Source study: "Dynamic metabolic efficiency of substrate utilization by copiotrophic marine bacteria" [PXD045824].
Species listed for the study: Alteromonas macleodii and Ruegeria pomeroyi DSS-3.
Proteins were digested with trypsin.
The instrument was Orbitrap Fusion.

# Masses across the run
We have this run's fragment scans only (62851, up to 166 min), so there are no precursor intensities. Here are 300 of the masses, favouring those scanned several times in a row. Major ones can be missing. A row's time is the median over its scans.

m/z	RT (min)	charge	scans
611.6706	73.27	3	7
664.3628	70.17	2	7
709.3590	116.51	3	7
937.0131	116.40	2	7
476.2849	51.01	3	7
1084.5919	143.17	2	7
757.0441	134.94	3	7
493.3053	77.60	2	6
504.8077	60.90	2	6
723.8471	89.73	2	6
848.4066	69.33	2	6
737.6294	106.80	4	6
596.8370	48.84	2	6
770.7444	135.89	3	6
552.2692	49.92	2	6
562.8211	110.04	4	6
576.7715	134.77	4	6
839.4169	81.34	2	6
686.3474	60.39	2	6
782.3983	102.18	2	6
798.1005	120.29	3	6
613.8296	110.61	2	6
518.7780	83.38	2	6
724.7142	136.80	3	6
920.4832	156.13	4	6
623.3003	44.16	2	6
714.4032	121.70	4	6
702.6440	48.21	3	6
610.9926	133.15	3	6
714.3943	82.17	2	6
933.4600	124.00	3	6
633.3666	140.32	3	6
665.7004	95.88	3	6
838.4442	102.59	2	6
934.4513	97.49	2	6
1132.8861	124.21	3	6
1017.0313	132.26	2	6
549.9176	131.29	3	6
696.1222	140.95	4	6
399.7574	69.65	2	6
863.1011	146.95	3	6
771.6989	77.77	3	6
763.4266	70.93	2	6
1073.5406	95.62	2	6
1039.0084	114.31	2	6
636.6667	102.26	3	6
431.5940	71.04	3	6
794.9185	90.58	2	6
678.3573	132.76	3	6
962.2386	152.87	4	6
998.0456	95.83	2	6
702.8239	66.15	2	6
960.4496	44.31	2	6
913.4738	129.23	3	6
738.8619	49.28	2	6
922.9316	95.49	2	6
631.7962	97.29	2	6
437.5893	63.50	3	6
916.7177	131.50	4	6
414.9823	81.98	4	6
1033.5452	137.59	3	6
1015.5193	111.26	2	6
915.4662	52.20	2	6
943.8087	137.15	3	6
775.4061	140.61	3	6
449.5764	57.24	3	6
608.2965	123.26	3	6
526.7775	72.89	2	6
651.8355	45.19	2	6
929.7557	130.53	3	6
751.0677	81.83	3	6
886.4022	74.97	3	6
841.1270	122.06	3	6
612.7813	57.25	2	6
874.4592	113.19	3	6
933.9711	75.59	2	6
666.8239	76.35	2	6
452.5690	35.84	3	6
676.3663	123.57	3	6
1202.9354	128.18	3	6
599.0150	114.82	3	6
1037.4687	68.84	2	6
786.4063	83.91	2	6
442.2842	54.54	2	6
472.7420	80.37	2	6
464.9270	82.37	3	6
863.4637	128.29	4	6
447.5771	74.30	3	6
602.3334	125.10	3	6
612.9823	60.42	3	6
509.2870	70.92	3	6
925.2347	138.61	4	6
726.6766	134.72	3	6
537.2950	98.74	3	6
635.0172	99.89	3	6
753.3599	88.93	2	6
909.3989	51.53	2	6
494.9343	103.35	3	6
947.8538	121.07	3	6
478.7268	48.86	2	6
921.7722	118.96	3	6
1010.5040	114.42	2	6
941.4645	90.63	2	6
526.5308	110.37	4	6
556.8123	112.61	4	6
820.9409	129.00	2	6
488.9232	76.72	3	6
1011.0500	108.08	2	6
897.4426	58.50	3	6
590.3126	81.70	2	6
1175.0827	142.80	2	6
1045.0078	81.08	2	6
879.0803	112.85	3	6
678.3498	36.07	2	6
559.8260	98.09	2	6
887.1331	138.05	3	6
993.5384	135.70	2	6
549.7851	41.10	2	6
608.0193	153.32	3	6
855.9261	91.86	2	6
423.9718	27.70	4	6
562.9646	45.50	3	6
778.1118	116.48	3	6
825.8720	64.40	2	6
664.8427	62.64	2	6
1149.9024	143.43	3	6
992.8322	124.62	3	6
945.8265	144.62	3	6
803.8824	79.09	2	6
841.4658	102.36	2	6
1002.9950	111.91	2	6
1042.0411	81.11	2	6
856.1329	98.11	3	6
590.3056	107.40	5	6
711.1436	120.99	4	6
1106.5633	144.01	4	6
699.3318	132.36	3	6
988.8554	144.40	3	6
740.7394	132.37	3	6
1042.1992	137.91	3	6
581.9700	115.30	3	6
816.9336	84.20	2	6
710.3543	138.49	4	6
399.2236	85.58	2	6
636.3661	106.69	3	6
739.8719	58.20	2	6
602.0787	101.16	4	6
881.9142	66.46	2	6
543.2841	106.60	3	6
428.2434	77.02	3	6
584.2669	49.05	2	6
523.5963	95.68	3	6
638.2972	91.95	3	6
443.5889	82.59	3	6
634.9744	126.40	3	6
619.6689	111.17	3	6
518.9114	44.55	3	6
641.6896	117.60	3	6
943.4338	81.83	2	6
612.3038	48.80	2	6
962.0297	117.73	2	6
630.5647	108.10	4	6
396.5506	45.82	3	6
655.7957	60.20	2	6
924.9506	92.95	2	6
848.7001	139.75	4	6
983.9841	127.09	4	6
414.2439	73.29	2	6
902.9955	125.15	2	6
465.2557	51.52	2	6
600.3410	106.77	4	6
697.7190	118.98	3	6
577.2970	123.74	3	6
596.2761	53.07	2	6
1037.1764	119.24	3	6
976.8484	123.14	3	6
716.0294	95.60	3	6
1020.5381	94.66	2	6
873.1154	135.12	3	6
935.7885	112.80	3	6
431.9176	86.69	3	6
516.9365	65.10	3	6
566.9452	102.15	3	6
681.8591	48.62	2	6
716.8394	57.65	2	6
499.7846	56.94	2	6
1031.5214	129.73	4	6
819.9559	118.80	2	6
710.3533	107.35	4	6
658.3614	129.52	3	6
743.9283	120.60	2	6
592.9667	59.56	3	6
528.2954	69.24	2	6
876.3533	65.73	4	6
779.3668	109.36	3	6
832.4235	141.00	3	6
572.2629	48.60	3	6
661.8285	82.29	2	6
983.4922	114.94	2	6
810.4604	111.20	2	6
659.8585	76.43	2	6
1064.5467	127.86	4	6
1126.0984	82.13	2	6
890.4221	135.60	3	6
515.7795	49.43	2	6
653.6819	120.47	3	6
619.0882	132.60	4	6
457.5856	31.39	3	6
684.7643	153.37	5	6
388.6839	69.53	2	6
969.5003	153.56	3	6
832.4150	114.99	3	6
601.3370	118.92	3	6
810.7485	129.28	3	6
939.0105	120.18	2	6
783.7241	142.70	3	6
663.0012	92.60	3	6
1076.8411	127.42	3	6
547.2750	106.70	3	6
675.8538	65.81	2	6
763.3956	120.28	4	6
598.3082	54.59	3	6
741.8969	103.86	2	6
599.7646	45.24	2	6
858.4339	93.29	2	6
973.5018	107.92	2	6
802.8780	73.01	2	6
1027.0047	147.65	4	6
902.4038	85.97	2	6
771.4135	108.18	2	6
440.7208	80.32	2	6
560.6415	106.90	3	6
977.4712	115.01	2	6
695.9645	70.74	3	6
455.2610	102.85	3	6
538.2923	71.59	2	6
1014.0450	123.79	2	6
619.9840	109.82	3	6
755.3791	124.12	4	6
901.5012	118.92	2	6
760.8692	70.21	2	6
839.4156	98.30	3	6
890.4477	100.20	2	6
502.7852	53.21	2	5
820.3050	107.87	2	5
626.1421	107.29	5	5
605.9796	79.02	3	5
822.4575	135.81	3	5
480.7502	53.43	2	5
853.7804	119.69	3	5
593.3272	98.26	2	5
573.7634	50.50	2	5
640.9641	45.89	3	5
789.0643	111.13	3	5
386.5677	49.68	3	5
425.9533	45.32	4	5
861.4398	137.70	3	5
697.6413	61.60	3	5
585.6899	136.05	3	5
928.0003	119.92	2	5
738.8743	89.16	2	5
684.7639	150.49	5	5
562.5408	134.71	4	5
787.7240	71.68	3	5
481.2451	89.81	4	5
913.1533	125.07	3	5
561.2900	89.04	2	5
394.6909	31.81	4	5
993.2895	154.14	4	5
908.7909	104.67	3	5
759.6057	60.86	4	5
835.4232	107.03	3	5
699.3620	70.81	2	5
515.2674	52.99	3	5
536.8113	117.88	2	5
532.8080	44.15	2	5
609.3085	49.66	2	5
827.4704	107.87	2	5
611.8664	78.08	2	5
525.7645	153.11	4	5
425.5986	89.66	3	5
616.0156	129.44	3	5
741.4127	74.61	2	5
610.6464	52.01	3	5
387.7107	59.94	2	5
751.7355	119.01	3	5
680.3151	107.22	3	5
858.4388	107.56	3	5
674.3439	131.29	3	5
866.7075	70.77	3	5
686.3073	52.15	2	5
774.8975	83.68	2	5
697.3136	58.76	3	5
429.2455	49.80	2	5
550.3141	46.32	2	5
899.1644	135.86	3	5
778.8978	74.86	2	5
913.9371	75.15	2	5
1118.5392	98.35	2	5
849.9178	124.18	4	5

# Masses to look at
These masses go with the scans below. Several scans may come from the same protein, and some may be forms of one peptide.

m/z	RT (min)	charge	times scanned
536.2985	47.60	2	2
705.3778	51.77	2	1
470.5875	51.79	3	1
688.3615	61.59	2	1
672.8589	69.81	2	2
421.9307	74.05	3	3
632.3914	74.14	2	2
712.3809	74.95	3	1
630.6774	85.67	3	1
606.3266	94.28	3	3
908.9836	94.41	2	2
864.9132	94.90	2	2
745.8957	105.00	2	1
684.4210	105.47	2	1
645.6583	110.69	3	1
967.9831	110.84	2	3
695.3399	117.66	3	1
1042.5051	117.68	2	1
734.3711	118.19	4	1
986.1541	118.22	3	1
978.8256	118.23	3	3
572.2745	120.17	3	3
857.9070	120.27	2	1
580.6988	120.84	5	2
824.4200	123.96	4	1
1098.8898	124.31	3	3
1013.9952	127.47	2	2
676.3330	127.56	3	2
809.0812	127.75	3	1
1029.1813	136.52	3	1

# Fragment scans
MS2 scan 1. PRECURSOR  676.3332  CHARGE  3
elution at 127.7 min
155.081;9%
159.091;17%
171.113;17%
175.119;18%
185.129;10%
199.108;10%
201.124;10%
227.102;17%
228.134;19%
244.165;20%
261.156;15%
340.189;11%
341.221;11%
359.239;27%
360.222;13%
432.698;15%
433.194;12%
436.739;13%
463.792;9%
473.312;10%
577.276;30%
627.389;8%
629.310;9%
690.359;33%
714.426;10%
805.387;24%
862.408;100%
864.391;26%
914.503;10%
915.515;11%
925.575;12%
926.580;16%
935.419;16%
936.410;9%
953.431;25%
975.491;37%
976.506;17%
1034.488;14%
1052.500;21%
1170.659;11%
Identified fragments:
b2: 155.081
int. AV: 171.113
y1: 175.119
int. IA: 185.129
int. PT: 199.108
y3: 359.239
y5: 577.276
y6: 690.359
y7: 805.387
y8: 862.408
b11-H2O: 864.391
b12-H2O: 935.419
b12: 953.431
y9: 975.491
b13-H2O: 1034.488
b13: 1052.500
Top candidate: GPGAGEGPTASAVLGDICDIAR (0.90)
Protein: Homoserine dehydrogenase (hom, Q5LSN3)

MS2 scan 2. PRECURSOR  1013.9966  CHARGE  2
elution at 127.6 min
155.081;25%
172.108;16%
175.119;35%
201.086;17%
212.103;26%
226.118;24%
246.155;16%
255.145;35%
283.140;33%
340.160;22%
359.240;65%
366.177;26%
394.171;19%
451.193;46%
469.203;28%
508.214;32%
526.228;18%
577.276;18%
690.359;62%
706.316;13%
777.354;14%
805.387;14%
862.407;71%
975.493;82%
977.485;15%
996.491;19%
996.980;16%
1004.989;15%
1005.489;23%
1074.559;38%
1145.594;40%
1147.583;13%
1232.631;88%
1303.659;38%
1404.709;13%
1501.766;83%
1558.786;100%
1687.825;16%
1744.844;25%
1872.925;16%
Same neutral mass as scan 1, at another charge and at about the same time. The peaks in common include that scan's b2, y1, y3, y5, y6, y7, y8 and y9.
Identified fragments:
b2: 155.081
y1: 175.119
b3: 212.103
int. PGA: 226.118
y2: 246.155
a4: 255.145
b4: 283.140
b5: 340.160
y3: 359.240
b6-H2O: 451.193
b6: 469.203
b7-H2O: 508.214
b7: 526.228
y5: 577.276
y6: 690.359
b9-H2O: 706.316
b10-H2O: 777.354
y7: 805.387
y8: 862.407
y9: 975.493
p-H2O++: 1004.989
p-NH3++: 1005.489
y10: 1074.559
y11: 1145.594
b14-H2O: 1147.583
y12: 1232.631
y13: 1303.659
y14: 1404.709
y15: 1501.766
y16: 1558.786
y17: 1687.825
y18: 1744.844
y20: 1872.925
Top candidate: GPGAGEGPTASAVLGDICDIAR (0.99)
Protein: Homoserine dehydrogenase (hom, Q5LSN3)

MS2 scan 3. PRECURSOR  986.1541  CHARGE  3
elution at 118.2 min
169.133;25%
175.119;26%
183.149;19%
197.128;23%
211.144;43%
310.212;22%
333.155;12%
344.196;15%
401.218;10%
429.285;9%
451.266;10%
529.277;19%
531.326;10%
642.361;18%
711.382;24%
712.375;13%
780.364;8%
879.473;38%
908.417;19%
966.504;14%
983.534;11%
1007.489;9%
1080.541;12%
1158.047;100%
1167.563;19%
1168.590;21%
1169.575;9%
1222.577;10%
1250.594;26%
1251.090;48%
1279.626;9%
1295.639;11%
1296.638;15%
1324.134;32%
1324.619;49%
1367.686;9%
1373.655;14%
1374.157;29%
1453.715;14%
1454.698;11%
Identified fragments:
int. PV-CO: 169.133
y1: 175.119
a2: 183.149
int. PV: 197.128
b2: 211.144
b3: 310.212
int. FGQ: 333.155
int. PVF: 344.196
int. PVFG: 401.218
y3: 451.266
int. PVFGQ: 529.277
b6: 642.361
y5: 711.382
y7: 879.473
y8: 966.504
y9: 1080.541
y22++: 1158.047
y24++: 1250.594
y24++ 13C: 1251.090
y11: 1295.639
y11 13C: 1296.638
y25++: 1324.134
y26++: 1373.655
y26++ 13C: 1374.157
y13: 1453.715
Top candidate: LPVFGQPATALAEADSAQSNSPAPYYLR + a sodium ion in place of a proton (+21.982 Da) (site open) (0.40)
Protein: Homoserine dehydrogenase (hom, Q5LSN3), if the peptide is right

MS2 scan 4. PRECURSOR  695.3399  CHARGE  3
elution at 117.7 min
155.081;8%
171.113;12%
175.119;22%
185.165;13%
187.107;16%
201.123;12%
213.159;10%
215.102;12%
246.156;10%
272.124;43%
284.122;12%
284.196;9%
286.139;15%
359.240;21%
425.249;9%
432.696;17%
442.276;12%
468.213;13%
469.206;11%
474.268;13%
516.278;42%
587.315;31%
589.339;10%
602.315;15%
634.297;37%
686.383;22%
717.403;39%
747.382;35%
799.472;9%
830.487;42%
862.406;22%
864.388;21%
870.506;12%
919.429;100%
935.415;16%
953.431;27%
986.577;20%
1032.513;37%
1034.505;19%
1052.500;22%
Relative to scan 2, this peptide measures about 57.02 Da heavier. The peaks in common include scan 2's b2, b6, y1, y2 and y3. Moved by the same mass: that scan's y5 to 634.297, y6 to 747.382, y7 to 862.406, y8 to 919.429, y9 to 1032.513.
Identified fragments:
b2: 155.081
int. AV: 171.113
y1: 175.119
int. VL-CO: 185.165
int. VL: 213.159
y2: 246.156
int. EGP: 284.122
int. AVL: 284.196
int. LGD: 286.139
y3: 359.240
b6: 469.206
y4: 474.268
y5: 634.297
y6: 747.382
y7: 862.406
b11-H2O: 864.388
y8: 919.429
b12-H2O: 935.415
b12: 953.431
y9: 1032.513
b13: 1052.500
Top candidate: GPGAGEGPTASAVLGDIC(+57.02)DIAR (0.99)
Protein: Homoserine dehydrogenase (hom, Q5LSN3)

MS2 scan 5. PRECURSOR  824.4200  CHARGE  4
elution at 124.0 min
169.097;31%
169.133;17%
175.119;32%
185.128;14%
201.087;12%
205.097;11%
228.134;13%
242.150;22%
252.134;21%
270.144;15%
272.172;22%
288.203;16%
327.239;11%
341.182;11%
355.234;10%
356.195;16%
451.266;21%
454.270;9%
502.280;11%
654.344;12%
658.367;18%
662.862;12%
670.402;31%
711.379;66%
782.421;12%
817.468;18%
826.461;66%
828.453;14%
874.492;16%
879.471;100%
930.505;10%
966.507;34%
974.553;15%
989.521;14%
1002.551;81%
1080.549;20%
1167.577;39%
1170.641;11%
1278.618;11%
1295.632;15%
Identified fragments:
int. PA: 169.097
y1: 175.119
int. AL: 185.128
int. AE: 201.087
b2: 205.097
int. PAT-H2O: 252.134
int. PAT: 270.144
y2: 288.203
int. PATA: 341.182
y5++: 356.195
y3: 451.266
b13-H2O++: 662.862
b6: 670.402
y5: 711.379
y6: 782.421
b7: 817.468
b16++: 828.453
b8: 874.492
y7: 879.471
y8: 966.507
a9: 974.553
b9: 1002.551
y9: 1080.549
y10: 1167.577
b11: 1170.641
y11-NH3: 1278.618
y11: 1295.632
Top candidate: GFRLPVFGQPATALAEADSAQSNSPAPYYLR (0.99)
Protein: Homoserine dehydrogenase (hom, Q5LSN3)

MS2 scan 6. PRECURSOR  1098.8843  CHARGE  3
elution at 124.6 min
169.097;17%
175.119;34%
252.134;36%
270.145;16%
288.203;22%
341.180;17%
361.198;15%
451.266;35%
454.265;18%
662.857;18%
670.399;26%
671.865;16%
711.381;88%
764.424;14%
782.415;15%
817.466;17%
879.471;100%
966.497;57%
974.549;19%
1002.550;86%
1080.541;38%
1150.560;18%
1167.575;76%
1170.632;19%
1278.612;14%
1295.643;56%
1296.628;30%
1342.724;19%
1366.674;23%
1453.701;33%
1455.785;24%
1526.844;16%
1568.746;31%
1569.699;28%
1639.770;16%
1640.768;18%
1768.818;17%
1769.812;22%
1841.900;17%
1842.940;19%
The same neutral mass as scan 5, at another charge. Shared peaks include that scan's y3, y5, y6, y7, y8, y9, y10 and y11.
Identified fragments:
int. PA: 169.097
y1: 175.119
int. PAT-H2O: 252.134
int. PAT: 270.145
y2: 288.203
int. PATA: 341.180
b3: 361.198
y3: 451.266
int. PATAL: 454.265
b13-H2O++: 662.857
b6: 670.399
b13++: 671.865
y5: 711.381
y6: 782.415
b7: 817.466
y7: 879.471
y8: 966.497
a9: 974.549
b9: 1002.550
y9: 1080.541
y10-NH3: 1150.560
y10: 1167.575
b11: 1170.632
y11-NH3: 1278.612
y11: 1295.643
b13: 1342.724
y12: 1366.674
y13: 1453.701
b15: 1526.844
y14: 1568.746
y15: 1639.770
y15 13C: 1640.768
y16: 1768.818
y16 13C: 1769.812
Top candidate: GFRLPVFGQPATALAEADSAQSNSPAPYYLR (0.99)
Protein: Homoserine dehydrogenase (hom, Q5LSN3)

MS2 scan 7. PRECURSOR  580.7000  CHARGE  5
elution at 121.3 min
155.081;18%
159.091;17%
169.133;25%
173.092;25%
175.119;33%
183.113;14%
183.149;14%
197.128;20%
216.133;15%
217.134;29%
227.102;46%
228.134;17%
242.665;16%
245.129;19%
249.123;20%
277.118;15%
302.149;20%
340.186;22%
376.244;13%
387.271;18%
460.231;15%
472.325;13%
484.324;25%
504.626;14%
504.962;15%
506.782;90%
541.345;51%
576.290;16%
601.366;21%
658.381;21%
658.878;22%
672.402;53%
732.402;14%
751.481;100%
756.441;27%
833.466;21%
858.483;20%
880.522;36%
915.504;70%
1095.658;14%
Identified fragments: -
Top candidate: unknown

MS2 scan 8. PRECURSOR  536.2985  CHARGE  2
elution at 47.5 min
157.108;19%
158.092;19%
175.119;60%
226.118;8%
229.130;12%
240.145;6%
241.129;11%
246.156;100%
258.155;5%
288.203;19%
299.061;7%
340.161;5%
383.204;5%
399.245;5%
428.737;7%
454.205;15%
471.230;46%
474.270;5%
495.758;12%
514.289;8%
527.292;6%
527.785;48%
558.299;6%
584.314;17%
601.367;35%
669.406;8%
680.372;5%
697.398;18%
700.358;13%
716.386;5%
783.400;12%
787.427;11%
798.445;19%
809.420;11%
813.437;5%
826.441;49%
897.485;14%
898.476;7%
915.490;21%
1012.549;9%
Identified fragments:
y1-H2O: 157.108
y1-NH3: 158.092
y1: 175.119
y2-NH3: 229.130
y2: 246.156
b4-NH3: 454.205
b4: 471.230
p-H2O++: 527.292
p-NH3++: 527.785
b5: 584.314
y5: 601.367
a6: 669.406
b6-NH3: 680.372
b6: 697.398
y6: 716.386
y7: 787.427
a7: 798.445
b7-NH3: 809.420
b7: 826.441
b8: 897.485
y8: 915.490
Top candidate: RQADLLEAR (0.99)
Protein: Homoserine dehydrogenase (hom, Q5LSN3)

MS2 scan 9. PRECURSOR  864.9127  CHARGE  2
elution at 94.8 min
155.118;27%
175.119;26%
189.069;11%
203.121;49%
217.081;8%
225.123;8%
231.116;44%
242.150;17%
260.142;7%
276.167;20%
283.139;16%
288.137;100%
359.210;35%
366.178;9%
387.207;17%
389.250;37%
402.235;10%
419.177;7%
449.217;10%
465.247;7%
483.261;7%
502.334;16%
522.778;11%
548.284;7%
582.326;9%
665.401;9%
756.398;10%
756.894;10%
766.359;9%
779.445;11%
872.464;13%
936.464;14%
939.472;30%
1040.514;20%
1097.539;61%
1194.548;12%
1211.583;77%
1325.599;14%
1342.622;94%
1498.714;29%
Identified fragments:
y1: 175.119
int. MG: 189.069
a2: 203.121
b2: 231.116
a3: 260.142
y2: 276.167
b3: 288.137
a4: 359.210
b4: 387.207
y3: 389.250
int. MGVM: 419.177
y4: 502.334
y5: 665.401
y6: 779.445
y7: 939.472
y8: 1040.514
y9: 1097.539
y10-NH3: 1194.548
y10: 1211.583
y11-NH3: 1325.599
y11: 1342.622
y13: 1498.714
Top candidate: VMGVMNGTC(+57.02)NYILTR (0.99)
Protein: Homoserine dehydrogenase (hom, Q5LSN3)
Likely co-fragmented peptide: LQPGQTVVEATSGNTGIGLAM(+15.99)VC(+57.02)AAK/3 at m/z 863.77, with b2 242.150, y4 449.217, y5 548.284, y7 766.359, y9 936.464

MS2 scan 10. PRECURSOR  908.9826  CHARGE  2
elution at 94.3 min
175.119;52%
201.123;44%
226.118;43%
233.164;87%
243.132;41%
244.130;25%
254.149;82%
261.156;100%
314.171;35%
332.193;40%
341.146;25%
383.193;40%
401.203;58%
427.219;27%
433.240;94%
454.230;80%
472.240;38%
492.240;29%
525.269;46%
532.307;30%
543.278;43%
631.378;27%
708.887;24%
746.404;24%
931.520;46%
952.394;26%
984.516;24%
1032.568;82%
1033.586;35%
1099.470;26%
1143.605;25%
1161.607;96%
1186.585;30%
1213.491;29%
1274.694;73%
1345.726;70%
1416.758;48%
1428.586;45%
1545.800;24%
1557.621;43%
Identified fragments:
int. SI: 201.123
int. IE: 243.132
y2-NH3: 244.130
b3-H2O: 254.149
y2: 261.156
int. IEA: 314.171
y3: 332.193
b4-H2O: 383.193
b4: 401.203
y4: 433.240
b5-H2O: 454.230
b5: 472.240
b6-H2O: 525.269
y5: 532.307
b6: 543.278
y6: 631.378
y14++: 708.887
y7: 746.404
y9: 931.520
y10: 1032.568
y11-H2O: 1143.605
y11: 1161.607
b12: 1186.585
y12: 1274.694
y13: 1345.726
y14: 1416.758
y15: 1545.800
Top candidate: ASIEAALETGKDVVTANK (0.99)
Protein: Homoserine dehydrogenase (hom, Q5LSN3)

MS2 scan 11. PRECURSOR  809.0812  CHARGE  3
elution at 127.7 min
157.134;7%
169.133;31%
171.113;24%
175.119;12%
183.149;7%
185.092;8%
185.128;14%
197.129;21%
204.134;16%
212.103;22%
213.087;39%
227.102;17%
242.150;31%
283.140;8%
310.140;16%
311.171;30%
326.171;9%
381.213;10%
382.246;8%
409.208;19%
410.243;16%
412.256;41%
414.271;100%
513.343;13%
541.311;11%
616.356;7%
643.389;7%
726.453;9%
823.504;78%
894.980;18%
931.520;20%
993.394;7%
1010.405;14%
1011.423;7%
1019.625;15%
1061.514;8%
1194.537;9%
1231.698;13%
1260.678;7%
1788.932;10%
Identified fragments:
int. LA-CO: 157.134
int. PV-CO: 169.133
int. LG: 171.113
int. PD-CO: 185.092
int. LA: 185.128
int. PV: 197.129
y2: 204.134
int. PN: 212.103
int. PD: 213.087
int. PDP: 310.140
int. VPN: 311.171
int. PDPV: 409.208
int. VPNV: 410.243
y8++: 412.256
y4: 414.271
y5: 513.343
y12++: 616.356
y7: 726.453
y8: 823.504
b8: 1010.405
y10: 1019.625
b10: 1194.537
y12: 1231.698
Top candidate: LDNFDFEELAPDPVPNVVPLGK (0.90)
Protein: DNA recombination protein RmuC homolog (SPO3361, Q5LN51)

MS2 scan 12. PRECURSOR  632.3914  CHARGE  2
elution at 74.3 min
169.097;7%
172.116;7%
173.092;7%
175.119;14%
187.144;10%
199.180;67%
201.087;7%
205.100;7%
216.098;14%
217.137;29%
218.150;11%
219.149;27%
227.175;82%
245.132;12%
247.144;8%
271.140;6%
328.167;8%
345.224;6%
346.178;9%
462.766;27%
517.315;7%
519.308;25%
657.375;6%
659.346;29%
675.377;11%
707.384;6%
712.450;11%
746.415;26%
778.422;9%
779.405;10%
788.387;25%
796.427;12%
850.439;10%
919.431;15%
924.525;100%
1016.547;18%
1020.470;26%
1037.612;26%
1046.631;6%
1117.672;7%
Identified fragments:
a2: 199.180
y2: 218.150
b2: 227.175
y9++: 462.766
y10++: 519.308
y7: 712.450
y9: 924.525
y10: 1037.612
b10: 1046.631
b11: 1117.672
Top candidate: LLLPDRPGALAK (0.90)
Protein: Homoserine dehydrogenase (hom, Q5LSN3)

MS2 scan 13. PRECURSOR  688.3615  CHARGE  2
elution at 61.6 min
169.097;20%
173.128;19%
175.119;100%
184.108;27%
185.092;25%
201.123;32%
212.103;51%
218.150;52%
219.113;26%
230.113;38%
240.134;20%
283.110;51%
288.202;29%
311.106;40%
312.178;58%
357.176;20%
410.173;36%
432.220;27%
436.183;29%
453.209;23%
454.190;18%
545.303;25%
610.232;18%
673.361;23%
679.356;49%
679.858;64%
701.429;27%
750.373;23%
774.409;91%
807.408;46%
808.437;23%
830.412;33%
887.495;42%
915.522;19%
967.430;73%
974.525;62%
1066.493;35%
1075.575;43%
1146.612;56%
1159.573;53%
Identified fragments:
int. SL-CO: 173.128
y1: 175.119
int. SL: 201.123
b2-H2O: 212.103
b2: 230.113
y3: 432.220
y4: 545.303
y5: 673.361
p-H2O++: 679.356
p-H2O++ 13C: 679.858
y6: 774.409
y7: 887.495
y8: 974.525
y9: 1075.575
y10: 1146.612
Top candidate: QTATSLTQLQER (0.99)
Protein: DNA recombination protein RmuC homolog (SPO3361, Q5LN51)

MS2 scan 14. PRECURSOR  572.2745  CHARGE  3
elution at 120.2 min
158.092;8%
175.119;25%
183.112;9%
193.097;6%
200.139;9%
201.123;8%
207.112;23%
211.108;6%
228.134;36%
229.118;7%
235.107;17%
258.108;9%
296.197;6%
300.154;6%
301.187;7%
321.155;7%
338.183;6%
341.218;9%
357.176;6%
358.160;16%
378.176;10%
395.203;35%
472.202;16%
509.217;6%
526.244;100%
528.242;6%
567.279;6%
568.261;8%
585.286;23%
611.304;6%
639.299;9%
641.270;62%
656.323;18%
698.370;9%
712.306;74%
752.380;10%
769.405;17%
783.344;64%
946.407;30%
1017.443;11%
Identified fragments:
y1-NH3: 158.092
y1: 175.119
a2: 200.139
int. DI-CO: 201.123
int. AY-CO: 207.112
b2-NH3: 211.108
b2: 228.134
int. DI: 229.118
int. AY: 235.107
int. AAD: 258.108
int. DIA: 300.154
y2-NH3: 321.155
y2: 338.183
b3: 341.218
int. NLE: 357.176
int. LED: 358.160
y3-NH3: 378.176
y3: 395.203
int. NLED: 472.202
y4: 526.244
b5-H2O: 567.279
b5-NH3: 568.261
b5: 585.286
y5: 641.270
b6: 698.370
y6: 712.306
b7-NH3: 752.380
b7: 769.405
y7: 783.344
y8: 946.407
y9: 1017.443
Top candidate: INLEDIAYAADMGYR (0.99)
Protein: Homoserine dehydrogenase (hom, Q5LSN3)

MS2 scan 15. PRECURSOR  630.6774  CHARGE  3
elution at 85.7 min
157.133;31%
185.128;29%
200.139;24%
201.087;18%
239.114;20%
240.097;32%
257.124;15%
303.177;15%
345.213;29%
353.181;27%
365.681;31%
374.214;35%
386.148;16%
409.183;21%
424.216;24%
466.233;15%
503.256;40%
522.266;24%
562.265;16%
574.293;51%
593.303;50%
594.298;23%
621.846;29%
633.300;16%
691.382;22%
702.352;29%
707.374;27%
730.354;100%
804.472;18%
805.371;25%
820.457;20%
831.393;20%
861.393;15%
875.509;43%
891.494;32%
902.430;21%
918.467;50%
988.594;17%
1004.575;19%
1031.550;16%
Identified fragments:
a2: 157.133
b2: 185.128
int. GQA: 257.124
y3: 303.177
y4: 374.214
y5: 503.256
y6: 574.293
y7: 702.352
b8: 804.472
y8: 831.393
b9: 875.509
y9: 902.430
b10: 988.594
Top candidate: ALLAIHGQALAEQAEAAGR (0.99)
Protein: Homoserine dehydrogenase (hom, Q5LSN3)
Likely co-fragmented peptide: AAHEIAPDLLMPAGC(+57.02)PTK/3 at m/z 631.32, with y3 345.213, b4 409.183, b5 522.266, y5 562.265, b6 593.303, y6 633.300, y7 730.354, y8 861.393, b9 918.467, b10 1031.550

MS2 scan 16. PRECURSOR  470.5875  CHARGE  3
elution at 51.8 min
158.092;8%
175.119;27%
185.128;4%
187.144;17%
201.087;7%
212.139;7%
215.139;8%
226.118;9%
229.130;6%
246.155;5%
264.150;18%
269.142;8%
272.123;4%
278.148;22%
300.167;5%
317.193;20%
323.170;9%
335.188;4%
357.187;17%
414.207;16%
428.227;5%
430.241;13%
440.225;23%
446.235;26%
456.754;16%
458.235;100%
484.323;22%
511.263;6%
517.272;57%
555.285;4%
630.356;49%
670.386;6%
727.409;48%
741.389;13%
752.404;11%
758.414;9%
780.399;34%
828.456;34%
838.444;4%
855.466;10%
Identified fragments:
y1-NH3: 158.092
y1: 175.119
int. LA: 185.128
int. AE: 201.087
int. PQ: 226.118
y2-NH3: 229.130
y2: 246.155
b5-H2O++: 269.142
int. AEA: 272.123
b5++: 278.148
y3-NH3: 300.167
y3: 317.193
int. PPQ: 323.170
b3: 357.187
y4-H2O: 428.227
a4: 430.241
b4-H2O: 440.225
y4: 446.235
b4: 458.235
y5: 517.272
b5: 555.285
y6: 630.356
y7-NH3: 741.389
a7: 752.404
y7: 758.414
b7: 780.399
y8-NH3: 838.444
y8: 855.466
Top candidate: RAETPPQLAEAAR (0.99)
Protein: DNA recombination protein RmuC homolog (SPO3361, Q5LN51)
Likely co-fragmented peptide: ITGGEPLVR/2 at m/z 471.27, with b2 215.139, y4 484.323, y6 670.386, y7 727.409, y8 828.456

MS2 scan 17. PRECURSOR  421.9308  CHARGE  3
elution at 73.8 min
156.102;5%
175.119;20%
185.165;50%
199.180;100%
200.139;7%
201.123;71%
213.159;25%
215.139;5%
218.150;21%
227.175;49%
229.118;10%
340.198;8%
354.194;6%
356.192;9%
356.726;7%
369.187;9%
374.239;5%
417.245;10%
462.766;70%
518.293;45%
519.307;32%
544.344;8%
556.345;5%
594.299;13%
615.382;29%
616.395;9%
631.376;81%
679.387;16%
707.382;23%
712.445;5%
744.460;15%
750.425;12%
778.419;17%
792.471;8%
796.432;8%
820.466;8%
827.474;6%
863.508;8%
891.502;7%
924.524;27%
Same neutral mass as scan 12, in a different charge state. Shared peaks include that scan's b2, y2, y7, y9, y9++ and y10++.
Identified fragments:
a2: 199.180
y2-H2O: 200.139
y2-NH3: 201.123
y2: 218.150
b2: 227.175
y7++: 356.726
int. PDR: 369.187
y9++: 462.766
y10++: 519.307
y6: 556.345
int. PDRPGA: 594.299
y7: 712.445
y8: 827.474
y9: 924.524
Top candidate: LLLPDRPGALAK (0.99)
Protein: Homoserine dehydrogenase (hom, Q5LSN3)
Likely co-fragmented peptide: VLITLER/2 at m/z 422.27, with y1 175.119, b2 213.159, y3 417.245, y4 518.293, y5 631.376, y6 744.460

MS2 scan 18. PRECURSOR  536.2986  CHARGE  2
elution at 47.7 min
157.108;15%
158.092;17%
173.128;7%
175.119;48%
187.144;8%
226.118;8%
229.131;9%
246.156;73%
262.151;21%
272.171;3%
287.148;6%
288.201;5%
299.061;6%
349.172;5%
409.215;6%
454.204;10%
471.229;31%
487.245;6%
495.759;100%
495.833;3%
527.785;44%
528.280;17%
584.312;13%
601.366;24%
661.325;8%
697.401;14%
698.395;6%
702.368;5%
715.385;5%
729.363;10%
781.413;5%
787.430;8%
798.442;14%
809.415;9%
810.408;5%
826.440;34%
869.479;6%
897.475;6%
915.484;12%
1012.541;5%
Same precursor as scan 8 and at about the same time. The peaks in common include scan 8's b6, b7, b8, y1, y2, y5, y7 and y8.
Identified fragments:
y1-H2O: 157.108
y1-NH3: 158.092
y1: 175.119
y2-NH3: 229.131
y2: 246.156
b4-NH3: 454.204
b4: 471.229
p-NH3++: 527.785
b5: 584.312
y5: 601.366
b6: 697.401
y7: 787.430
a7: 798.442
b7-NH3: 809.415
b7: 826.440
a8: 869.479
b8: 897.475
y8: 915.484
Top candidate: RQADLLEAR (0.99)
Protein: Homoserine dehydrogenase (hom, Q5LSN3)

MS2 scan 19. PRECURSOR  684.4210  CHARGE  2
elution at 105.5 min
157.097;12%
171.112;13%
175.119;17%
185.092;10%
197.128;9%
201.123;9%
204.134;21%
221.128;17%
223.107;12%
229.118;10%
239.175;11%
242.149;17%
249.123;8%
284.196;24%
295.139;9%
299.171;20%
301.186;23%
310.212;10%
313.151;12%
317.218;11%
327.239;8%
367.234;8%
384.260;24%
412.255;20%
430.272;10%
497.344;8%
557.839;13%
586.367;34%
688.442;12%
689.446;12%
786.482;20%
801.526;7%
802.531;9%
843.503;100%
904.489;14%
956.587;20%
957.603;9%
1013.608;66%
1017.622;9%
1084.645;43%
Identified fragments:
int. VG: 157.097
b2: 171.112
y1: 175.119
int. TV: 201.123
int. GIA: 242.149
b3: 284.196
int. GIAG: 299.171
a5: 384.260
b5: 412.255
y4: 430.272
y6: 586.367
y8: 786.482
y9: 843.503
y10: 956.587
y11: 1013.608
y12: 1084.645
Top candidate: LGIAGLGTVGVGVVR (0.99)
Protein: Homoserine dehydrogenase (hom, Q5LSN3)

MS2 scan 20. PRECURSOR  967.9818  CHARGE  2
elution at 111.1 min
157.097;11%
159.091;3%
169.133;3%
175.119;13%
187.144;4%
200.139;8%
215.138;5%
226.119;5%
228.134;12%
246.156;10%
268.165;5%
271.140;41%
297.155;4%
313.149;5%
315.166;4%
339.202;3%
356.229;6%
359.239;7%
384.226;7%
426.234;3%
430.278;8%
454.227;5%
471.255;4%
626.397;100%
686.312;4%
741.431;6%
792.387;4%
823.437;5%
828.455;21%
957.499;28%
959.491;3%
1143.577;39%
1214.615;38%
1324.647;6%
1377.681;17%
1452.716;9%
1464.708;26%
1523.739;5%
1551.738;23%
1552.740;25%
Identified fragments:
b2: 157.097
imm W: 159.091
y1: 175.119
int. NL-CO: 200.139
int. NL: 228.134
y2: 246.156
int. PVA: 268.165
b3: 271.140
int. NLS-H2O: 297.155
int. NLS: 315.166
a4: 356.229
y3: 359.239
b4: 384.226
y4: 430.278
b5-NH3: 454.227
b5: 471.255
y6: 626.397
y7: 741.431
b8: 792.387
y8: 828.455
y9: 957.499
y10: 1143.577
y11: 1214.615
y12: 1377.681
y13: 1464.708
y14: 1551.738
y14 13C: 1552.740
Top candidate: GVNLSSYAWESDPVALAR (0.99)
Protein: Homoserine dehydrogenase (hom, Q5LSN3)

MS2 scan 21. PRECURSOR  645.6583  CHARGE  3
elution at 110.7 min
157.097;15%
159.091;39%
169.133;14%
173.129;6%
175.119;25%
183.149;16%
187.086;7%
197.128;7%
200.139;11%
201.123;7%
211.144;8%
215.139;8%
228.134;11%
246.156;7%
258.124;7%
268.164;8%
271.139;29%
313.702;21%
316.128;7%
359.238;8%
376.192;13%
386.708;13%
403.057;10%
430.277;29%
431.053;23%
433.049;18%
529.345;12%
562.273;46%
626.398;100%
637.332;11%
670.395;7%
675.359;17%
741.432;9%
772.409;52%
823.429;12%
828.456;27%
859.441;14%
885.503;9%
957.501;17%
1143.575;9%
The same neutral mass as scan 20, at another charge and at about the same time. The peaks in common include scan 20's y1, y2, y3, y4, y6, y8, y9 and y10.
Identified fragments:
b2: 157.097
imm W: 159.091
int. PV-CO: 169.133
int. LS-CO: 173.129
y1: 175.119
int. PV: 197.128
int. NL-CO: 200.139
int. LS: 201.123
int. NL: 228.134
y2: 246.156
int. AW: 258.124
int. PVA: 268.164
b3: 271.139
y6++: 313.702
int. WE: 316.128
y3: 359.238
y4: 430.277
y5: 529.345
y6: 626.398
y8: 828.456
y9: 957.501
y10: 1143.575
Top candidate: GVNLSSYAWESDPVALAR (0.99)
Protein: Homoserine dehydrogenase (hom, Q5LSN3)

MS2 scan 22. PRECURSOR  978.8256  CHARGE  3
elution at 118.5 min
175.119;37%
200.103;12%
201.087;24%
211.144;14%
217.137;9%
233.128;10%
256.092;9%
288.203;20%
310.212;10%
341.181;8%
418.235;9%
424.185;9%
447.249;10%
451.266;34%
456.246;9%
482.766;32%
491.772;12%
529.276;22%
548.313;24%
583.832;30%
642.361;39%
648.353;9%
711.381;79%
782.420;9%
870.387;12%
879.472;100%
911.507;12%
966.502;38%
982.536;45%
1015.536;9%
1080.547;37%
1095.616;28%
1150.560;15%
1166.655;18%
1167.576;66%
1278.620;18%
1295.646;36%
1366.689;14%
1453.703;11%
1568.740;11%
Relative to scan 6, this peptide measures about 360.18 Da lighter. Recurring here: scan 6's y6, y7, y8, y9, y10, y11, y13 and y14. Shifted by that mass: that scan's b9 to 642.361 (b6 here), b13 to 982.536 (b10 here), b15 to 1166.655 (b12 here).
Identified fragments:
y1: 175.119
int. AQ: 200.103
int. AE: 201.087
b2: 211.144
y2: 288.203
b3: 310.212
int. PATA: 341.181
int. PYY: 424.185
y3: 451.266
int. PVFGQ: 529.276
b6: 642.361
y5: 711.381
y6: 782.420
y7: 879.472
b9: 911.507
y8: 966.502
b10: 982.536
y9: 1080.547
b11: 1095.616
y10-NH3: 1150.560
b12: 1166.655
y10: 1167.576
y11-NH3: 1278.620
y11: 1295.646
y13: 1453.703
y14: 1568.740
Top candidate: LPVFGQPATALAEADSAQSNSPAPYYLR (0.99)
Protein: Homoserine dehydrogenase (hom, Q5LSN3)

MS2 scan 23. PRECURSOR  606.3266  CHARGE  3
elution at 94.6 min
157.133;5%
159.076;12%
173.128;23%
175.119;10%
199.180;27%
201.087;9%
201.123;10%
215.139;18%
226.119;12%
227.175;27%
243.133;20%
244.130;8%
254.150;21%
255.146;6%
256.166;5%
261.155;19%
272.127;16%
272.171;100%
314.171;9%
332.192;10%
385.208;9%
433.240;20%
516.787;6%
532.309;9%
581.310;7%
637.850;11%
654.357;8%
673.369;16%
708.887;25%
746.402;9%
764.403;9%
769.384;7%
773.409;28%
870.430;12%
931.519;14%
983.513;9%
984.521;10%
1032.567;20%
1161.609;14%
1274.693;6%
The same neutral mass as scan 10, at another charge and at about the same time. Recurring here: scan 10's y4, y5, y7, y9, y10, y11, y12 and y14++.
Identified fragments:
b2: 159.076
int. SI-CO: 173.128
int. EA: 201.087
int. SI: 201.123
int. IE-CO: 215.139
int. IE: 243.133
y2-NH3: 244.130
b3-H2O: 254.150
int. AAL: 256.166
y2: 261.155
int. IEA: 314.171
y3: 332.192
int. IEAA: 385.208
y4: 433.240
y10++: 516.787
y5: 532.309
y11++: 581.310
y12++: 637.850
y13++: 673.369
y14++: 708.887
y7: 746.402
y15-H2O++: 764.403
y15++: 773.409
y9: 931.519
y10: 1032.567
y11: 1161.609
y12: 1274.693
Top candidate: ASIEAALETGKDVVTANK (0.99)
Protein: Homoserine dehydrogenase (hom, Q5LSN3)
Likely co-fragmented peptide: LLLTDGLPDPR/2 at m/z 605.34, with y1 175.119, b2 227.175, y2 272.171, y6 654.357, y7 769.384, y8 870.430, y9 983.513

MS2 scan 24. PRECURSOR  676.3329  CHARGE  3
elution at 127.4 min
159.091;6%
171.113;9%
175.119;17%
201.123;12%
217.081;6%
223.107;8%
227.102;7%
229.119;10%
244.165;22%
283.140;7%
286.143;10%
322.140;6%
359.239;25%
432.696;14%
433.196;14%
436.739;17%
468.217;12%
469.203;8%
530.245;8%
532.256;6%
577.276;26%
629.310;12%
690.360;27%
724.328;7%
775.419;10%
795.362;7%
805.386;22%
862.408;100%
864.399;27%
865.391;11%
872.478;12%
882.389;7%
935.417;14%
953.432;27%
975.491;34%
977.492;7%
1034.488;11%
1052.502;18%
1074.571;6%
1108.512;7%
The same precursor as scan 1 and at about the same time. Shared peaks include that scan's b13, y1, y3, y5, y6, y7, y8 and y9.
Identified fragments:
int. AV: 171.113
y1: 175.119
int. DI-CO: 201.123
int. DI: 229.119
b4: 283.140
y3: 359.239
b6: 469.203
y5: 577.276
y6: 690.360
b9: 724.328
b10: 795.362
y7: 805.386
y8: 862.408
b11: 882.389
b12-H2O: 935.417
b12: 953.432
y9: 975.491
b13-H2O: 1034.488
b13: 1052.502
Top candidate: GPGAGEGPTASAVLGDICDIAR (0.99)
Protein: Homoserine dehydrogenase (hom, Q5LSN3)

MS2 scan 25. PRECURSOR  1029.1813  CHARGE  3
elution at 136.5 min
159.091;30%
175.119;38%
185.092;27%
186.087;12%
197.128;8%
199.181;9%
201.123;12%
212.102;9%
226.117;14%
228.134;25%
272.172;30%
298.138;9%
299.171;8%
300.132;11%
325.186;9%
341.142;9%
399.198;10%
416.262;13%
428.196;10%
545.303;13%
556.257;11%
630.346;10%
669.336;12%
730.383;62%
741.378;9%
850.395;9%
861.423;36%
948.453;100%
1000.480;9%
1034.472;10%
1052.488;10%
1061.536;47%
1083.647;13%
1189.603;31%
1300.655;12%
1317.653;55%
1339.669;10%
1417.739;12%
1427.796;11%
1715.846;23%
Identified fragments:
imm W: 159.091
y1: 175.119
b2-H2O: 185.092
int. GQ: 186.087
int. LS: 201.123
int. VQ: 228.134
int. LGQ: 299.171
int. GQN: 300.132
int. GQNV: 399.198
y3: 416.262
int. PMAQ: 428.196
y4: 545.303
int. PMAQQ: 556.257
int. PMAQQL: 669.336
y6: 730.383
y7: 861.423
y8: 948.453
b9: 1000.480
y9: 1061.536
y10: 1189.603
y11: 1317.653
y15: 1715.846
Top candidate: TTEPMAQQLAWLGQNVQQLSMGQEQLR (0.90)
Protein: DNA recombination protein RmuC homolog (SPO3361, Q5LN51)

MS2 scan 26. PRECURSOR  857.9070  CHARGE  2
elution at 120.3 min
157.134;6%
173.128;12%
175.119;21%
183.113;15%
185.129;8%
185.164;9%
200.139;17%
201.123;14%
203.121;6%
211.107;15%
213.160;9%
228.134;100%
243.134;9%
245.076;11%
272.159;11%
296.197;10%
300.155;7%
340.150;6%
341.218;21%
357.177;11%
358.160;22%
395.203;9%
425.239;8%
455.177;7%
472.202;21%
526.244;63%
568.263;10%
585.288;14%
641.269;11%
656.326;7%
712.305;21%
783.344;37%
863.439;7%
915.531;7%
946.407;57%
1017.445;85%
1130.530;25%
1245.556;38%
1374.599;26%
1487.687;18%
Same neutral mass as scan 14, at another charge and at about the same time. The peaks in common include scan 14's y1, y3, y4, y5, y6, y7, y8 and y9.
Identified fragments:
int. IA-CO: 157.134
y1: 175.119
int. IA: 185.129
a2: 200.139
b2-NH3: 211.107
b2: 228.134
int. LE: 243.134
int. ED: 245.076
int. DIA: 300.155
int. LED-H2O: 340.150
b3: 341.218
int. NLE: 357.177
int. LED: 358.160
y3: 395.203
int. NLED: 472.202
y4: 526.244
b5-NH3: 568.263
b5: 585.288
y5: 641.269
y6: 712.305
y7: 783.344
y8: 946.407
y9: 1017.445
y10: 1130.530
y11: 1245.556
y12: 1374.599
y13: 1487.687
Top candidate: INLEDIAYAADMGYR (0.99)
Protein: Homoserine dehydrogenase (hom, Q5LSN3)

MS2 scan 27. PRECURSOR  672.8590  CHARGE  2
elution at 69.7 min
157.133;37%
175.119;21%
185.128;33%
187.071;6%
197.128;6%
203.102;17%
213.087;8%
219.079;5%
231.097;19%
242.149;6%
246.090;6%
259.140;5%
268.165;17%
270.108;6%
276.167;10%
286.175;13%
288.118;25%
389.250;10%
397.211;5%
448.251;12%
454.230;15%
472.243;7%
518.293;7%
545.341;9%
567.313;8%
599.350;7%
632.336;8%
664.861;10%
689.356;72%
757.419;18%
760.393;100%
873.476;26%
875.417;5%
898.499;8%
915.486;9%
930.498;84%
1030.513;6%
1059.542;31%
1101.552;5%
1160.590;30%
Identified fragments:
a2: 157.133
y1: 175.119
b2: 185.128
int. EG: 187.071
int. TE-CO: 203.102
int. TE-H2O: 213.087
int. TE: 231.097
int. GLA: 242.149
y2-NH3: 259.140
b3-H2O: 268.165
int. TEG-H2O: 270.108
y2: 276.167
b3: 286.175
int. TEG: 288.118
y3: 389.250
b4-H2O: 397.211
b5-H2O: 454.230
b5: 472.243
y4: 518.293
b6-H2O: 567.313
y5: 632.336
y6: 689.356
y7: 760.393
y8: 873.476
y9: 930.498
y10: 1059.542
y11: 1160.590
Top candidate: ALTEGLAGNEITR (0.99)
Protein: Homoserine dehydrogenase (hom, Q5LSN3)
Likely co-fragmented peptide: MNADGTPDIGSIR/2 at m/z 673.82, with b2 246.090, y5 545.341, y7 757.419, y9 915.486, y10 1030.513, y11 1101.552

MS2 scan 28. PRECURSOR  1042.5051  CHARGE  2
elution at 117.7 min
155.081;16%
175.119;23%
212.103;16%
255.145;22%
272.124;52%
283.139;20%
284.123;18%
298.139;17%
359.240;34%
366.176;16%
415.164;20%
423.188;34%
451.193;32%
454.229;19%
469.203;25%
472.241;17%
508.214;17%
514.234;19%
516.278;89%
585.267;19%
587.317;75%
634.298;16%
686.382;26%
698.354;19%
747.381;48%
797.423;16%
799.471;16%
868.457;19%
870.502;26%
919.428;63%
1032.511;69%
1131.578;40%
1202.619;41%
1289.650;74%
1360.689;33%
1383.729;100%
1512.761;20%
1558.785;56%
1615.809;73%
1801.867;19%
The same neutral mass as scan 4, at another charge and at about the same time. Recurring here: that scan's b2, b6, y1, y3, y5, y6, y8 and y9.
Identified fragments:
b2: 155.081
y1: 175.119
b3: 212.103
a4: 255.145
b4: 283.139
int. EGP: 284.123
y3: 359.240
b6-H2O: 451.193
b6: 469.203
b7-H2O: 508.214
y5: 634.298
y6: 747.381
y8: 919.428
y9: 1032.511
y10: 1131.578
y11: 1202.619
y12: 1289.650
y13: 1360.689
y15: 1558.785
y16: 1615.809
y18: 1801.867
Top candidate: GPGAGEGPTASAVLGDIC(+57.02)DIAR (0.99)
Protein: Homoserine dehydrogenase (hom, Q5LSN3)
Likely co-fragmented peptide: GVDLSVEPGEMVALVAPSGAGK/2 at m/z 1042.04, with b3 272.124, b5 472.241, y6 516.278, y7 587.317, y8 686.382, y9 799.471, y10 870.502, y15 1383.729, y16 1512.761

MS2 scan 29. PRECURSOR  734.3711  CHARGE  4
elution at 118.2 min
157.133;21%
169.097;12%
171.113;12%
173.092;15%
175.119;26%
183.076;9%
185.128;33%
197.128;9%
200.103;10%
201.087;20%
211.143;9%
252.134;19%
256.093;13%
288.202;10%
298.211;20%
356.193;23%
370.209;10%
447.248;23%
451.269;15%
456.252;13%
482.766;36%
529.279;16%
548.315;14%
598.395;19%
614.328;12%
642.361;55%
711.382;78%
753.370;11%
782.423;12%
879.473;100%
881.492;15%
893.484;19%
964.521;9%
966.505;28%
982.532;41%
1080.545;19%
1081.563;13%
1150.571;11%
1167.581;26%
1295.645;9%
The same neutral mass as scan 22, in a different charge state and at about the same time. Shared peaks include that scan's y3, y5, y6, y7, y8, y9, y10 and y11.
Identified fragments:
int. AL-CO: 157.133
int. PA: 169.097
int. AT: 173.092
y1: 175.119
int. AE-H2O: 183.076
int. AL: 185.128
int. PV: 197.128
int. AQ: 200.103
int. AE: 201.087
b2: 211.143
y2: 288.202
y5++: 356.193
y3: 451.269
int. PVFGQ: 529.279
y4: 614.328
b6: 642.361
y5: 711.382
y6: 782.423
y7: 879.473
b9-H2O: 893.484
b10-H2O: 964.521
y8: 966.505
b10: 982.532
y9: 1080.545
y10-NH3: 1150.571
y10: 1167.581
y11: 1295.645
Top candidate: LPVFGQPATALAEADSAQSNSPAPYYLR (0.99)
Protein: Homoserine dehydrogenase (hom, Q5LSN3)

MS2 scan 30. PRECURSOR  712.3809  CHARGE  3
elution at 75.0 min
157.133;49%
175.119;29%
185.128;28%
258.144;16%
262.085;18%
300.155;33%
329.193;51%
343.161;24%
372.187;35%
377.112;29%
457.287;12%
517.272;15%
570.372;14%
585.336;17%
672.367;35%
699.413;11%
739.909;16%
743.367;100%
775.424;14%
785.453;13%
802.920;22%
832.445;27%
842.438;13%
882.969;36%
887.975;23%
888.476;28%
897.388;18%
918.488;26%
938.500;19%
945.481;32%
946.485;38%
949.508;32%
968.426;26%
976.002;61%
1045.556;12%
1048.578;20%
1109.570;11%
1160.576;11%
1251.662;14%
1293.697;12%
Identified fragments:
a2: 157.133
y1: 175.119
b2: 185.128
b3: 300.155
int. ENV: 343.161
y6++: 372.187
y4: 517.272
y14++: 739.909
y6: 743.367
y15++: 775.424
y16++: 832.445
y7: 842.438
y17++: 882.969
y18++: 918.488
y19++: 976.002
b12: 1109.570
y12: 1251.662
b14: 1293.697
Top candidate: ALDATNAARPAGLAVPEENVR (0.99)
Protein: Fumarylacetoacetate hydrolase family protein (SPOA0116, Q5LLB0)
Likely co-fragmented peptide: SGLTGLADNQKVSYELKPGR/3 at m/z 711.71, with b3 258.144, y3 329.193, y4 457.287, y5 570.372, y6 699.413, y8 949.508, y9 1048.578

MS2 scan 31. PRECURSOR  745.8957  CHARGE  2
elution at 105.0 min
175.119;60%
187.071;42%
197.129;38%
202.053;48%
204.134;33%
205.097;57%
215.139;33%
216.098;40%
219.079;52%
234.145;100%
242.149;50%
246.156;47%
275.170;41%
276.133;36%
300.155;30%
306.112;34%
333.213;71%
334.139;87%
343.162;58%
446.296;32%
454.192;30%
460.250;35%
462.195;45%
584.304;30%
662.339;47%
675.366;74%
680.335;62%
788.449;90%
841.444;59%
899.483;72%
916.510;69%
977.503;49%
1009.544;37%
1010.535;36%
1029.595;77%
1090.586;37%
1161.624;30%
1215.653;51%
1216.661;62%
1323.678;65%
Identified fragments:
y2: 234.145
b3: 276.133
int. GEI: 300.155
y3: 333.213
int. FGE: 334.139
int. LND: 343.162
y4: 446.296
b5: 462.195
y6: 675.366
y7: 788.449
y8-NH3: 899.483
y8: 916.510
y9: 1029.595
y11: 1215.653
y11 13C: 1216.661
Top candidate: GAFGEIQLNDIVSK (0.99)
Protein: DNA recombination protein RmuC homolog (SPO3361, Q5LN51)
Likely co-fragmented peptide: AM(+15.99)SMAIDRPLLVEIGYGQAGK/3 at m/z 746.05, with y2 204.134, b2 219.079, y3 275.170, b3 306.112, y5 460.250, y7 680.335

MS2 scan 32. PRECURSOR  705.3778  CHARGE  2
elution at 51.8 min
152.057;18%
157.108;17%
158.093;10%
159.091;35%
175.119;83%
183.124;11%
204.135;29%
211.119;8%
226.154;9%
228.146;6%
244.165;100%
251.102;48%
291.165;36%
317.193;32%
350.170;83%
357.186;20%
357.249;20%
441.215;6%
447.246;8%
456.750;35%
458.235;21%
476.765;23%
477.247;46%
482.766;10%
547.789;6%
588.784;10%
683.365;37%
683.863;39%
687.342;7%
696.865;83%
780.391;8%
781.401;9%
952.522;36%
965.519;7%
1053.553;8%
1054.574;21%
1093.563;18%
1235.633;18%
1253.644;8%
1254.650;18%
The same neutral mass as scan 16, at another charge and at about the same time. Shared peaks include that scan's b3, b4, b7, y1 and y3.
Identified fragments:
y1-H2O: 157.108
y1-NH3: 158.093
y1: 175.119
b2-NH3: 211.119
b2: 228.146
y3: 317.193
b3: 357.186
b4-NH3: 441.215
b8++: 447.246
b4: 458.235
y9++: 476.765
b9++: 482.766
p-NH3++: 696.865
b7: 780.391
y9: 952.522
y10: 1053.553
b10: 1093.563
b12: 1235.633
y12: 1253.644
Top candidate: RAETPPQLAEAAR (0.99)
Protein: DNA recombination protein RmuC homolog (SPO3361, Q5LN51)

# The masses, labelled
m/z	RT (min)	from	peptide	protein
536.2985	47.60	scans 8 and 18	RQADLLEAR	hom
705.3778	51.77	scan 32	RAETPPQLAEAAR	DNA recombination protein RmuC homolog (Q5LN51)
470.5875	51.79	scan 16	RAETPPQLAEAAR	DNA recombination protein RmuC homolog (Q5LN51)
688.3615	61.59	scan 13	QTATSLTQLQER	DNA recombination protein RmuC homolog (Q5LN51)
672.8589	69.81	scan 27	ALTEGLAGNEITR	hom
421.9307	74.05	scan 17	LLLPDRPGALAK	hom
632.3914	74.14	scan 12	LLLPDRPGALAK	hom
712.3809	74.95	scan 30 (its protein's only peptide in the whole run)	ALDATNAARPAGLAVPEENVR	Fumarylacetoacetate hydrolase family protein (Q5LLB0) (rests on one peptide)
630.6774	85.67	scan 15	ALLAIHGQALAEQAEAAGR	hom
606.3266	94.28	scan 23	ASIEAALETGKDVVTANK	hom
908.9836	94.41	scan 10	ASIEAALETGKDVVTANK	hom
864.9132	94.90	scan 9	VMGVMNGTC(+57.02)NYILTR	hom
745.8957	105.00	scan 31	GAFGEIQLNDIVSK	DNA recombination protein RmuC homolog (Q5LN51)
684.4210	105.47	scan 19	LGIAGLGTVGVGVVR	hom
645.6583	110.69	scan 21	GVNLSSYAWESDPVALAR	hom
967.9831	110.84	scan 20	GVNLSSYAWESDPVALAR	hom
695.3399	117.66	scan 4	GPGAGEGPTASAVLGDIC(+57.02)DIAR	hom
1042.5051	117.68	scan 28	GPGAGEGPTASAVLGDIC(+57.02)DIAR	hom
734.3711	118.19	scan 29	LPVFGQPATALAEADSAQSNSPAPYYLR	hom
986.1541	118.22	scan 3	LPVFGQPATALAEADSAQSNSPAPYYLR, carrying a sodium ion in place of a proton (+21.982 Da) at an undetermined site (only a guess)	hom, if the peptide is right
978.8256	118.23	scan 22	LPVFGQPATALAEADSAQSNSPAPYYLR	hom
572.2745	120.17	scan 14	INLEDIAYAADMGYR	hom
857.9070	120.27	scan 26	INLEDIAYAADMGYR	hom
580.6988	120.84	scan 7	unlabelled	-
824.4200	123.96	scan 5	GFRLPVFGQPATALAEADSAQSNSPAPYYLR	hom
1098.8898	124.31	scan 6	GFRLPVFGQPATALAEADSAQSNSPAPYYLR	hom
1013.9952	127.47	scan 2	GPGAGEGPTASAVLGDICDIAR	hom
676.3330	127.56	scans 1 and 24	GPGAGEGPTASAVLGDICDIAR	hom
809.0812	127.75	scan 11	LDNFDFEELAPDPVPNVVPLGK	DNA recombination protein RmuC homolog (Q5LN51)
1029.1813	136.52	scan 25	TTEPMAQQLAWLGQNVQQLSMGQEQLR	DNA recombination protein RmuC homolog (Q5LN51)

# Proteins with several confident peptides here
- Scans 1, 2, 4, 5, 6, 8, 9, 10, 12, 14, 15, 17, 18, 19, 20, 21, 22, 23, 24, 26, 27, 28 and 29: 12 peptides of Homoserine dehydrogenase (hom, Q5LSN3). These scans cover residues 7-21, 25-33, 53-70, 90-126, 143-170, 233-247 and 300-364 of its 428 residues. Scan 3 may belong here too.
- Scans 11, 13, 16, 25, 31 and 32: 5 peptides of DNA recombination protein RmuC homolog (SPO3361, Q5LN51). These scans cover residues 46-72, 136-147, 179-192, 240-252 and 388-409 of its 412 residues.